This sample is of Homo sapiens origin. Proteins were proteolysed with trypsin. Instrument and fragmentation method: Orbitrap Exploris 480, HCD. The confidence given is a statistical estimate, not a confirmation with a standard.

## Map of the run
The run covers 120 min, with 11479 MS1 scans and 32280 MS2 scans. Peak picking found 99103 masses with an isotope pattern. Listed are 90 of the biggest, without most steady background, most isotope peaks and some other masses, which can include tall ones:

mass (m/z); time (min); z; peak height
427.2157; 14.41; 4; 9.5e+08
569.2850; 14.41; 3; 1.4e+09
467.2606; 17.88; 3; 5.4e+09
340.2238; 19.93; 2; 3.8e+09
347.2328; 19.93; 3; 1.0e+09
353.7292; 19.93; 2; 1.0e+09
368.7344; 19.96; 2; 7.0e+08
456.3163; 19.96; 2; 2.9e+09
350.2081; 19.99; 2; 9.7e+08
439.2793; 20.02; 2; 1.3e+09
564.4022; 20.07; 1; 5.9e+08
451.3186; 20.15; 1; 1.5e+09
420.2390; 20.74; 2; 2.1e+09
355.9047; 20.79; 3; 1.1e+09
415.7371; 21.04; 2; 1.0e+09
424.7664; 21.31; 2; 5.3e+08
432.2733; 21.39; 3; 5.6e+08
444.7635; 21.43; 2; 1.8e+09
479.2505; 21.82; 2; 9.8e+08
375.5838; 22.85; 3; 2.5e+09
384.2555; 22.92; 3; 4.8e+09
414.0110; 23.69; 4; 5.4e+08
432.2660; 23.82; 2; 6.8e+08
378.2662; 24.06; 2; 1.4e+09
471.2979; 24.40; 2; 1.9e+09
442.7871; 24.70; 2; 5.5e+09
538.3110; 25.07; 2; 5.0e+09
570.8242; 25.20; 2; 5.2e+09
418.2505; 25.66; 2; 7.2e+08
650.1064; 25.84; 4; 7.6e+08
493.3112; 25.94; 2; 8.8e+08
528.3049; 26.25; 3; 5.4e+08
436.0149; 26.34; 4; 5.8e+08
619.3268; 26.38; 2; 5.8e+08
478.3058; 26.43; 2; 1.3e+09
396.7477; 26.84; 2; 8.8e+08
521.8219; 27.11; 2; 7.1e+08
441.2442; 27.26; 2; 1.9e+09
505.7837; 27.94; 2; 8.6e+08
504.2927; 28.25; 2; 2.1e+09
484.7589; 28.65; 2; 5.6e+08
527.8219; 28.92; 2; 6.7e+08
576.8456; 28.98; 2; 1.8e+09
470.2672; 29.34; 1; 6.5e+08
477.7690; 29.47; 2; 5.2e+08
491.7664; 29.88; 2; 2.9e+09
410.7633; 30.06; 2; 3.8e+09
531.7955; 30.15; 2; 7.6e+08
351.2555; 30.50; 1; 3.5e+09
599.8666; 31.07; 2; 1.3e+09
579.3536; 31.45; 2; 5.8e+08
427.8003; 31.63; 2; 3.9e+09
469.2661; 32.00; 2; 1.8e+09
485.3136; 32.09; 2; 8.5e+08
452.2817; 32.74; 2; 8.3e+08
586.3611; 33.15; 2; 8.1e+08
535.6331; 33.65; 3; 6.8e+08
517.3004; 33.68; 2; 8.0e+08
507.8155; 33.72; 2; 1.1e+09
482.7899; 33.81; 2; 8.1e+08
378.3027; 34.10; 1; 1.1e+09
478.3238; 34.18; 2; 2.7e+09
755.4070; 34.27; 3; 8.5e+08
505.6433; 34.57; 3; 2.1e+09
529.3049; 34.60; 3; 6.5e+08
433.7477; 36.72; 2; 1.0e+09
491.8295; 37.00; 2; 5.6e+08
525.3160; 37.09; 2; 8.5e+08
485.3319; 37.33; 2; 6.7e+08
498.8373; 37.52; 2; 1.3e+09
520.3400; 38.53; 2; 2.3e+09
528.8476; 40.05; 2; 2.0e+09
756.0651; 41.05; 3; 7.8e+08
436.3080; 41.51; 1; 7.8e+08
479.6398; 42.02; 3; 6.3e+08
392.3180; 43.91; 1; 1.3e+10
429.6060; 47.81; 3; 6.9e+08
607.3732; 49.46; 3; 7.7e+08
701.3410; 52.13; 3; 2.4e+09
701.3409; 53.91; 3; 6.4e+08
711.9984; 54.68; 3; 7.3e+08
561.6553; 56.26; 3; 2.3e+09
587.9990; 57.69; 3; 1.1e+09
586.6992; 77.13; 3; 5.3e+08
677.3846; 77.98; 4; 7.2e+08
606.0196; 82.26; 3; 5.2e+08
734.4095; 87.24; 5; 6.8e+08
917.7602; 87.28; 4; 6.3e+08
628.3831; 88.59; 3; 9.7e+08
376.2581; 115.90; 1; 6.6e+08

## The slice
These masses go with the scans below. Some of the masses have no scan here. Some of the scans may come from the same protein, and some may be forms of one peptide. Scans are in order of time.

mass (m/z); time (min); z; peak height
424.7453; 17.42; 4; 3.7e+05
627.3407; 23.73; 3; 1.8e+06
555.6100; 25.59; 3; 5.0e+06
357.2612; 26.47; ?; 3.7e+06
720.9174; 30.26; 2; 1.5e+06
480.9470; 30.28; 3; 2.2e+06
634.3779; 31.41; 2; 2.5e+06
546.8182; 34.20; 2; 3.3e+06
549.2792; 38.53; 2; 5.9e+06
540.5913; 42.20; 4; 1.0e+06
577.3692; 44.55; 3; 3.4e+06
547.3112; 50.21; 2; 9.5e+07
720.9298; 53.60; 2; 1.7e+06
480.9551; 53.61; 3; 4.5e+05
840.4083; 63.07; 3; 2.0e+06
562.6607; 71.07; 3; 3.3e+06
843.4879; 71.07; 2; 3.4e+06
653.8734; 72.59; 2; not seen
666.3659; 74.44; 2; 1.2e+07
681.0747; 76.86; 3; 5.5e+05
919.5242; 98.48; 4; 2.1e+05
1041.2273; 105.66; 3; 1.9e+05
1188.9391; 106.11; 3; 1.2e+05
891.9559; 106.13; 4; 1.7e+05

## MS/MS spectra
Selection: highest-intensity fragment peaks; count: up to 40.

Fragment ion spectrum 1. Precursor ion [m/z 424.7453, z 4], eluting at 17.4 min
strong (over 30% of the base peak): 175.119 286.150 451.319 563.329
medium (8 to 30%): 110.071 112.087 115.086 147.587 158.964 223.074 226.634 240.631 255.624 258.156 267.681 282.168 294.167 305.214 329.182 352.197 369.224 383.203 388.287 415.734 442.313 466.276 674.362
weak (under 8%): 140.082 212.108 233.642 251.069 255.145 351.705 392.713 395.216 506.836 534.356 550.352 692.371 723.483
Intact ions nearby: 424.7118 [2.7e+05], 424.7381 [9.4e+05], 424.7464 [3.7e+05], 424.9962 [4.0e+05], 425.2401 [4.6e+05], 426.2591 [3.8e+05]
Top hit: RHESSSEK(+304.21)K(+304.21) [confident]
Labelled peaks:
immonium H: 110.07
immonium R-NH3: 112.09
b2^2: 147.59
b3^2: 212.11
b4^2: 255.62
b2: 294.17
whole tag: 305.21
a3: 395.22
y2^2: 442.31
y1: 451.32
y3^2: 506.84
y4^2: 550.35

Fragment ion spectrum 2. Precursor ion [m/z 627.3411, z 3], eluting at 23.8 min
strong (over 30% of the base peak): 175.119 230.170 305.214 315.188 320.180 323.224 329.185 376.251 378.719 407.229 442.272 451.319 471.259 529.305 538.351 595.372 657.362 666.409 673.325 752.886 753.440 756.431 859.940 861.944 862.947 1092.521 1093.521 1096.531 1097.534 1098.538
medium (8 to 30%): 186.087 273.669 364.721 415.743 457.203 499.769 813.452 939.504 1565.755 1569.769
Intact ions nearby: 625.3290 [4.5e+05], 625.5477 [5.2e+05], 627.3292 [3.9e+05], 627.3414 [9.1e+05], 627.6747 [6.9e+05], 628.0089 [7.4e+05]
Top hit: (+304.21)-HSQVGQGESAGSK(+304.21) [confident]
Labelled peaks:
GQ internal: 186.09
whole tag: 305.21
b3-H2O^2: 320.18
b3^2: 329.19
b4^2: 378.72
b5^2: 407.23
b1: 442.27
y1: 451.32
b6^2: 471.26
b7^2: 499.77
b2: 529.31
y2: 538.35
y3: 595.37
b3: 657.36
y4: 666.41
y5: 753.44
b4: 756.43
b5: 813.45
y7: 939.50

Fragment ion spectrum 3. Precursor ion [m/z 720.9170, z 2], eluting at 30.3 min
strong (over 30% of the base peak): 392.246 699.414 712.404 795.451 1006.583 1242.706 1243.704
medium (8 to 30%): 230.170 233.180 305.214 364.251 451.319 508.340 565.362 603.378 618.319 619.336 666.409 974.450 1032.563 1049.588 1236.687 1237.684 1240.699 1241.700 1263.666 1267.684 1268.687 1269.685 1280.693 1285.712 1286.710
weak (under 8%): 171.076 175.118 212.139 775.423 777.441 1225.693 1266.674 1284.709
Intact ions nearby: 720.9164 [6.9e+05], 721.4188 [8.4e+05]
Top hit: (+304.21)-SPR(+0.98)ETGGK(+304.21) [probable]
Labelled peaks:
whole tag: 305.21
a1: 364.25
b1: 392.25
y1: 451.32
y2: 508.34
y3: 565.36
y4: 666.41
precursor-NH3^2: 712.40
b4: 775.42
y5-H2O: 777.44
y5: 795.45
y7-NH3: 1032.56
y7: 1049.59

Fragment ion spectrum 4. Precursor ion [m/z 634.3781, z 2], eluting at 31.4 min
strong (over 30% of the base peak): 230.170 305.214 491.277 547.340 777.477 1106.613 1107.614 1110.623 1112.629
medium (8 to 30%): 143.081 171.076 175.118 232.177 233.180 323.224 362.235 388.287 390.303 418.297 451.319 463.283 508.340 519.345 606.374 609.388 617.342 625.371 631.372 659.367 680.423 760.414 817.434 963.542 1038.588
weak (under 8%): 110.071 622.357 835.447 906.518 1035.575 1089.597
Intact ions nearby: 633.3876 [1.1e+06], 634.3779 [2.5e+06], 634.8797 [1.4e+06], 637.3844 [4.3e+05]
Top hit: (+304.21)-GEPATGK(+304.21) [confident]
Labelled peaks:
whole tag: 305.21
b1: 362.24
y1: 451.32
a2: 463.28
b2: 491.28
y2: 508.34
y3: 609.39
precursor-H2O^2: 625.37
a4: 631.37
b4: 659.37
y4: 680.42
b5: 760.41
y5: 777.48
b6: 817.43
y6: 906.52

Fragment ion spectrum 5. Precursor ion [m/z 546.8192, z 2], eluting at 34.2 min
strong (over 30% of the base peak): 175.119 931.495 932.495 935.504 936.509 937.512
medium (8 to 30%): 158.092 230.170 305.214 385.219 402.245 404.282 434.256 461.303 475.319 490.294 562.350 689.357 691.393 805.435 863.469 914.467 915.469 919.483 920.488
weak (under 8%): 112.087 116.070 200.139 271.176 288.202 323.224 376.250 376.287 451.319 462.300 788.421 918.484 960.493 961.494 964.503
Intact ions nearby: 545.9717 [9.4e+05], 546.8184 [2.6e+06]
Top hit: (+304.21)-VASENLR [confident]
Labelled peaks:
immonium R-NH3: 112.09
y1-NH3: 158.09
y1: 175.12
y2-NH3: 271.18
y2: 288.20
whole tag: 305.21
a1: 376.29
y3-NH3: 385.22
y3: 402.25
b1: 404.28
b2: 475.32
b3: 562.35
y6: 689.36
b4: 691.39
b5: 805.44

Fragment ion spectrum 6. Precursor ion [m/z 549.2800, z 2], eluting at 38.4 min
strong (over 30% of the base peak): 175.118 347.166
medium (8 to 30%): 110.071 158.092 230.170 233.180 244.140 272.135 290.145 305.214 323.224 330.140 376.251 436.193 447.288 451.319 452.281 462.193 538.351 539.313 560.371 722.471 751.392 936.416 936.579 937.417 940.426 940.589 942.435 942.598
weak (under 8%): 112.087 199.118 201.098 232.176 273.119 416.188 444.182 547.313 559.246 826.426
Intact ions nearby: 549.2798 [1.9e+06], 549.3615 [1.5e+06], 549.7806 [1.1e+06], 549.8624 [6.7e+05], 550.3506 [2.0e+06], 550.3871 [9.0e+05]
Top hit: (+304.21)-FSPDGN(+0.98)R [confident]
Labelled peaks:
immonium R-NH3: 112.09
y1-NH3: 158.09
y1: 175.12
y2-H2O: 272.14
y2-NH3: 273.12
y2: 290.15
whole tag: 305.21
y3-NH3: 330.14
y3: 347.17
y4-H2O: 444.18
b1: 452.28
y4: 462.19
b2: 539.31
y5: 559.25
b4: 751.39

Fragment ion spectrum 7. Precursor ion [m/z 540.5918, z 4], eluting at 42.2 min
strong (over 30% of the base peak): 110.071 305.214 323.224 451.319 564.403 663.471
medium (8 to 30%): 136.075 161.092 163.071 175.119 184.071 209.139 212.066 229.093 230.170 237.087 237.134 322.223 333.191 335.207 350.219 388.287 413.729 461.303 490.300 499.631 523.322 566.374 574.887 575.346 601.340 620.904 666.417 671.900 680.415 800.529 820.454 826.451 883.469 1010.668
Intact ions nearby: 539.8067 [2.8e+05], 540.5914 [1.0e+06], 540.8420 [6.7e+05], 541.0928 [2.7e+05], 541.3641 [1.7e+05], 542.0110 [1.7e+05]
Top hit: (+304.21)-NNPSK(+304.21)PLHVIK(+304.21) [confident]
Labelled peaks:
immonium H: 110.07
HV-CO internal: 209.14
HV internal: 237.13
whole tag: 305.21
LHV internal: 350.22
y1: 451.32
b8^3: 499.63
y2: 564.40
b5^2: 575.35
y3: 663.47
b7-NH3^2: 671.90
b7^2: 680.42
y4: 800.53
y6: 1010.67

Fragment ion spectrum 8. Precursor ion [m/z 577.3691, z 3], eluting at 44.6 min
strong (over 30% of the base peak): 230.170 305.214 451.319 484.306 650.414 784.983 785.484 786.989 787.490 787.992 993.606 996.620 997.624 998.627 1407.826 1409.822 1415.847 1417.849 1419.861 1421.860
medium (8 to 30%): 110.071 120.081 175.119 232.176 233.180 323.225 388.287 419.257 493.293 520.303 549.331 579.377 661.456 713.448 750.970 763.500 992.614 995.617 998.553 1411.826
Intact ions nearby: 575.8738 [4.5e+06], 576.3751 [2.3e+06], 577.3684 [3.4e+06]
Top hit: (+304.21)-K(+304.21)TELAQK(+304.21) [probable]
Labelled peaks:
whole tag: 305.21
y1: 451.32
b3^2: 484.31
y2: 579.38
y3: 650.41
y4: 763.50

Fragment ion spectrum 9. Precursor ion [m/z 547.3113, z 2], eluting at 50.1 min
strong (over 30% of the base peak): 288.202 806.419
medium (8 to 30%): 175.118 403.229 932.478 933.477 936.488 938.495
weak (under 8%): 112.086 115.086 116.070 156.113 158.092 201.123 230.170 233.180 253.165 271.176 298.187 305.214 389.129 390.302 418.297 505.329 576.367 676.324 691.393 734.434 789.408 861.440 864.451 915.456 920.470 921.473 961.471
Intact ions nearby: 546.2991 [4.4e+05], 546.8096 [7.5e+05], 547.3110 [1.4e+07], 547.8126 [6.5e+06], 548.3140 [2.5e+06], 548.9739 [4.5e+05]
Top hit: (+304.21)-LSADDIR [likely]; alternatively (+304.21)-LSADDLR [unlikely]
Mass alone cannot separate the I and L versions.
Labelled peaks for the first candidate:
immonium R-NH3: 112.09
y1-NH3: 158.09
y1: 175.12
y2-NH3: 271.18
y2: 288.20
whole tag: 305.21
SADD internal: 389.13
a1: 390.30
y3: 403.23
b1: 418.30
b2: 505.33
b3: 576.37
y6: 676.32
b4: 691.39
b5: 806.42

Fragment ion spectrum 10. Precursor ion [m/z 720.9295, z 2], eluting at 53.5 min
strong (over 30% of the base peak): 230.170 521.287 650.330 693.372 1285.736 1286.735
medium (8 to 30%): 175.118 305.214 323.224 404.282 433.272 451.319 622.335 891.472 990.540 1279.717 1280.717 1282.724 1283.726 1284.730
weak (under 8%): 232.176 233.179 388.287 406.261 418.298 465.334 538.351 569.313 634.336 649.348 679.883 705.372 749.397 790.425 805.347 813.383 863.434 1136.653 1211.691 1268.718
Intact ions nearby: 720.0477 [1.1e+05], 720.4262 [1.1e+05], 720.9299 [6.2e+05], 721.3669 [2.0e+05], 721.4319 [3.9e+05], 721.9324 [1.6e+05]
Top hit: (+304.21)-QVEELSK(+304.21) [probable]
Labelled peaks:
whole tag: 305.21
b1: 433.27
y1: 451.32
y2: 538.35
b4: 790.43
b6: 990.54

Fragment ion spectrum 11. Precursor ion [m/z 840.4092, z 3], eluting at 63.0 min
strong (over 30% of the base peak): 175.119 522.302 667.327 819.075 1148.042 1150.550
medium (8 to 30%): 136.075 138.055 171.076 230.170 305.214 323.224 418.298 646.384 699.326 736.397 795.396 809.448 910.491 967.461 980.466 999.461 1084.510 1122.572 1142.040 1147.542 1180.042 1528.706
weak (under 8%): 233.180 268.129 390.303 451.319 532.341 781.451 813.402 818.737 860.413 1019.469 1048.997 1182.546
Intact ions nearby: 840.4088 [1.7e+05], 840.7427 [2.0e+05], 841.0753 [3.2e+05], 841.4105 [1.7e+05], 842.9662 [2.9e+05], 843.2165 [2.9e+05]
Top hit: (+304.21)-INNYTPDM(+15.99)NREDVDYAIR [confident]
Labelled peaks:
immonium Y: 136.08
y1: 175.12
whole tag: 305.21
a1: 390.30
b1: 418.30
y4: 522.30
b2: 532.34
b3: 646.38
y11-CH4SO^2: 667.33
y11^2: 699.33
y6: 736.40
a4: 781.45
b4: 809.45
precursor-CH4SO^3: 819.08
b5: 910.49
y8: 980.47
b14^2: 999.46
b7: 1122.57

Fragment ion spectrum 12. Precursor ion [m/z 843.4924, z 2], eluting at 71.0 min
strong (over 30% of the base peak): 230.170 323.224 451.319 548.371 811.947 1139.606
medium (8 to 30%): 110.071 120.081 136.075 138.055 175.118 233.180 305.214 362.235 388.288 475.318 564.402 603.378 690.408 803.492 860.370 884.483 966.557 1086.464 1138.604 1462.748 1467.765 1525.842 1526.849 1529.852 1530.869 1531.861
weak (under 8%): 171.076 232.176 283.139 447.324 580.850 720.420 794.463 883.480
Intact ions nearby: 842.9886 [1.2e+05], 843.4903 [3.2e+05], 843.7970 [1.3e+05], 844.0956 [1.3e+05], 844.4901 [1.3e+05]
Top hit: (+304.21)-GIQSLYGDPK(+304.21) [probable]
Labelled peaks:
immonium Y: 136.08
whole tag: 305.21
b1: 362.24
a2: 447.32
y1: 451.32
b2: 475.32
y2: 548.37
b3: 603.38
b4: 690.41
y4: 720.42
b5: 803.49
y5: 883.48
b6: 966.56
b8: 1138.60

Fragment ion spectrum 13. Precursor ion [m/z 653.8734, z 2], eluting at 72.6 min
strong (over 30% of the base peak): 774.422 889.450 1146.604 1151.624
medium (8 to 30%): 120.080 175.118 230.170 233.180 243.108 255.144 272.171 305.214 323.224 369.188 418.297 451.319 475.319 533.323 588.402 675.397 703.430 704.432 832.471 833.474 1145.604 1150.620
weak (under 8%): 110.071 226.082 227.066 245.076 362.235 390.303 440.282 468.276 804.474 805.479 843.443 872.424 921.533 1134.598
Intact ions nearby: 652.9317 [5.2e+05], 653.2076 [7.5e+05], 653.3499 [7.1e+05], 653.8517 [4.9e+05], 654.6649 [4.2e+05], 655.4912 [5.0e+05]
Top hit: (+304.21)-IDAAVFNPR [confident]
Labelled peaks:
immonium F: 120.08
y1: 175.12
y2-NH3: 255.14
y2: 272.17
whole tag: 305.21
y3-NH3: 369.19
a1: 390.30
b1: 418.30
b2: 533.32
b4: 675.40
y7: 774.42
y8-NH3: 872.42
y8: 889.45
b6: 921.53

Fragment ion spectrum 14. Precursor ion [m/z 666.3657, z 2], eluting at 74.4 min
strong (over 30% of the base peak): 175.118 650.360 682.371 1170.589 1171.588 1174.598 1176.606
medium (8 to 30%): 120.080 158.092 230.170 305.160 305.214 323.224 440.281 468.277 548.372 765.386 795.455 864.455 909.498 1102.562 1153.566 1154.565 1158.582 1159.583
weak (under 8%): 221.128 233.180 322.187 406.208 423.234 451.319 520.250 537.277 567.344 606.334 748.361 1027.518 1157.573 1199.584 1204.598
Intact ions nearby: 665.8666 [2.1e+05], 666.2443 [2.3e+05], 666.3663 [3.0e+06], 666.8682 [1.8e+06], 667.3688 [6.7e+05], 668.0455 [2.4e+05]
Top hit: (+304.21)-YVDINTFR [confident]
Labelled peaks:
immonium F: 120.08
y1-NH3: 158.09
y1: 175.12
y2-NH3: 305.16
whole tag: 305.21
y2: 322.19
y3-NH3: 406.21
y3: 423.23
a1: 440.28
b1: 468.28
y4-NH3: 520.25
y4: 537.28
b2: 567.34
y5: 650.36
b3: 682.37
y6-NH3: 748.36
y6: 765.39
b4: 795.46
y7: 864.46
b5: 909.50

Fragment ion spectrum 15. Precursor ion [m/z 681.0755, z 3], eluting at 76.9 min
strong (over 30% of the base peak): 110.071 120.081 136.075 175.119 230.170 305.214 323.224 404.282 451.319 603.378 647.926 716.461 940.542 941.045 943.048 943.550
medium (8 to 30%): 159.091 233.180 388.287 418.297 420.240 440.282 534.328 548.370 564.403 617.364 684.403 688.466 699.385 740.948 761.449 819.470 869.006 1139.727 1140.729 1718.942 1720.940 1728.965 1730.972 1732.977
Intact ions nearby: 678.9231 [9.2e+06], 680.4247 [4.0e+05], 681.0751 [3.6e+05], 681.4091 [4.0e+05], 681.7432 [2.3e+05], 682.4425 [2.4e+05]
Top hit: (+304.21)-VVSK(+304.21)EESIVSSLR [probable]
Labelled peaks:
y1: 175.12
whole tag: 305.21
b1: 404.28
b7^2: 684.40
b8^2: 740.95
y7: 761.45
y12^2: 819.47
b11-NH3^2: 869.01

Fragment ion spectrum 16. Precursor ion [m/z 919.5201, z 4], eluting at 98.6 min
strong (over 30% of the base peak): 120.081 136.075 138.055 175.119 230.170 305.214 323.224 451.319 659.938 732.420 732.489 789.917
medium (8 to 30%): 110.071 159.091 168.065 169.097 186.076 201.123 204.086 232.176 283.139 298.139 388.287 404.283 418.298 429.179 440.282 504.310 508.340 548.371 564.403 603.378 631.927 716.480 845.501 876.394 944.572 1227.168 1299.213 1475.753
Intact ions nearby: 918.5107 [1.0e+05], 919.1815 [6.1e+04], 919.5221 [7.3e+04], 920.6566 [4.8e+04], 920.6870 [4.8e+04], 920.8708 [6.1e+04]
Top hit: (+304.21)-AQVEIVTDGEEPAEMIQVLGPK(+304.21)PALK(+304.21) [probable]
Labelled peaks:
EPA internal: 298.14
whole tag: 305.21
PAEM internal: 429.18
y1: 451.32
b2: 504.31
y2: 564.40
b3: 603.38
y7^2: 659.94
y8^2: 716.48
b4: 732.42
y4: 732.49
b5: 845.50
b6: 944.57
b11: 1475.75

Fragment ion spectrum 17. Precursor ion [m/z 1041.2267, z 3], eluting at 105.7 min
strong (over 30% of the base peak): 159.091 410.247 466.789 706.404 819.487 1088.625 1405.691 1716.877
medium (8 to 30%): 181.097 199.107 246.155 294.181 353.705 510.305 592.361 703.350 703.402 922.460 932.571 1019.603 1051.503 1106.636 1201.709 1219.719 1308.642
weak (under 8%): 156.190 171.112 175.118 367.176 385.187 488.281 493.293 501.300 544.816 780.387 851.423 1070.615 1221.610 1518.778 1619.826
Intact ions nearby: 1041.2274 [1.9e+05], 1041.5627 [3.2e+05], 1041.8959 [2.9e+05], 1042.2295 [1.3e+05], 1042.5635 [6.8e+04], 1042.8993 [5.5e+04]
Top hit: (+304.21)-TSVNLISSLWPTLPSGIEAAYEIEAR [confident]
Labelled peaks:
immonium W: 159.09
GI internal: 171.11
y1: 175.12
PT-H2O internal: 181.10
PT internal: 199.11
y2: 246.16
WPT-H2O internal: 367.18
WPT internal: 385.19
y4: 488.28
b2: 493.29
b3: 592.36
y13^2: 703.35
b4: 706.40
y6: 780.39
b5: 819.49
y7: 851.42
y8: 922.46
b6: 932.57
b7: 1019.60
y9: 1051.50
b8-H2O: 1088.63
b8: 1106.64
b9-H2O: 1201.71
b9: 1219.72
y11: 1221.61
y12: 1308.64
y13: 1405.69
y14: 1518.78
y15: 1619.83
y16: 1716.88

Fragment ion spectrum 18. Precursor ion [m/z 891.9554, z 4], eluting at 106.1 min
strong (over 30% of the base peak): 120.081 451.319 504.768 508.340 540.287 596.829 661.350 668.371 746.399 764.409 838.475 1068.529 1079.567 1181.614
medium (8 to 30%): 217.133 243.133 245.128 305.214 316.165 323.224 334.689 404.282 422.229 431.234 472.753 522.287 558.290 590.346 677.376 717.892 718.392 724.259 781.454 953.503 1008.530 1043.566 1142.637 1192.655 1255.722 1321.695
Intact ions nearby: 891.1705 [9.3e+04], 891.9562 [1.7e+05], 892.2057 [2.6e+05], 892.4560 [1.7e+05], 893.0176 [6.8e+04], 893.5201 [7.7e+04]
Top hit: (+304.21)-VADSSPFALELLISDDC(+57.02)FVLDN(+0.98)GLC(+57.02)GK(+304.21) [confident]
Labelled peaks:
immonium F: 120.08
PF-CO internal: 217.13
LE internal: 243.13
PF internal: 245.13
whole tag: 305.21
PFA internal: 316.17
y3^2: 334.69
b1: 404.28
y1: 451.32
y2: 508.34
PFALE internal: 558.29
b3: 590.35
y3: 668.37
b4: 677.38
b5-H2O: 746.40
b5: 764.41
y4: 781.45
y5: 838.48
y6: 953.50
b7: 1008.53
y7: 1068.53
b8: 1079.57
y8: 1181.61
b9: 1192.66
b10: 1321.70

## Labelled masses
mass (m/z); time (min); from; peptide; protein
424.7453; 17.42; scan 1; RHESSSEK(+304.21)K(+304.21); FLG, a contaminant
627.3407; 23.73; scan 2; (+304.21)-HSQVGQGESAGSK(+304.21); FLG, a contaminant
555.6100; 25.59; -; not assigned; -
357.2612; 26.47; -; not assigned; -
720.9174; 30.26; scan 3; (+304.21)-SPR(+0.98)ETGGK(+304.21); FLG, a contaminant
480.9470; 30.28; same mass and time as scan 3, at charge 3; (+304.21)-SPR(+0.98)ETGGK(+304.21); FLG, a contaminant
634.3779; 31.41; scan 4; (+304.21)-GEPATGK(+304.21); NSF
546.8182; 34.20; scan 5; (+304.21)-VASENLR; NUMA1
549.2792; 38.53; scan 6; (+304.21)-FSPDGN(+0.98)R; WDR1
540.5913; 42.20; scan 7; (+304.21)-NNPSK(+304.21)PLHVIK(+304.21); WDR1
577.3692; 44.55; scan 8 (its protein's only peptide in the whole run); (+304.21)-K(+304.21)TELAQK(+304.21); SPATA1 (or a close relative) (rests on one peptide)
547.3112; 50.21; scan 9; (+304.21)-LSADDIR (I or L uncertain); MMP12 (or a close relative)
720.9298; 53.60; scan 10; (+304.21)-QVEELSK(+304.21); NUMA1 (or a close relative)
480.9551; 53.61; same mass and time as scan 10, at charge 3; (+304.21)-QVEELSK(+304.21); NUMA1 (or a close relative)
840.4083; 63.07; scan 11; (+304.21)-INNYTPDM(+15.99)NREDVDYAIR; MMP12
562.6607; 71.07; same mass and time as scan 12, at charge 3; (+304.21)-GIQSLYGDPK(+304.21); MMP12
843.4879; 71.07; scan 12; (+304.21)-GIQSLYGDPK(+304.21); MMP12
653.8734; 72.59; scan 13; (+304.21)-IDAAVFNPR; MMP12
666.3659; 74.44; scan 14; (+304.21)-YVDINTFR; MMP12
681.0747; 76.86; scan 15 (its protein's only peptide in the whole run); (+304.21)-VVSK(+304.21)EESIVSSLR; ARFGAP3 (rests on one peptide)
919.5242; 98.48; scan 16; (+304.21)-AQVEIVTDGEEPAEMIQVLGPK(+304.21)PALK(+304.21); CAPG
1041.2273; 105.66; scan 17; (+304.21)-TSVNLISSLWPTLPSGIEAAYEIEAR; MMP12
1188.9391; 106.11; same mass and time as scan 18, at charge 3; (+304.21)-VADSSPFALELLISDDC(+57.02)FVLDN(+0.98)GLC(+57.02)GK(+304.21); CAPG
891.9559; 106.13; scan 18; (+304.21)-VADSSPFALELLISDDC(+57.02)FVLDN(+0.98)GLC(+57.02)GK(+304.21); CAPG

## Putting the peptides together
- Scans 1, 2 and 3: 3 peptides of Filaggrin (FLG, P20930), a common contaminant. These scans cover residues 143-159 and 1573-1585 of its 4061 residues.
- Scans 5 and 10: 2 peptides of Nuclear mitotic apparatus protein 1 (NUMA1, Q14980). These scans cover residues 1306-1312 and 1550-1556 of its 2115 residues. 1 of the peptides could also come from a close relative.
- Scans 6 and 7: 2 peptides of WD repeat-containing protein 1 (WDR1, O75083). These scans cover residues 197-203 and 307-317 of its 606 residues.
- Scans 9, 11, 12, 13, 14 and 17: 6 peptides of Macrophage metalloelastase (MMP12, P39900). These scans cover residues 118-135, 242-266, 316-341 and 380-388 of its 470 residues. 1 of the peptides could also come from a close relative.
- Scans 16 and 18: 2 peptides of Macrophage-capping protein (CAPG, P40121). These scans cover residues 206-231 and 266-292 of its 348 residues.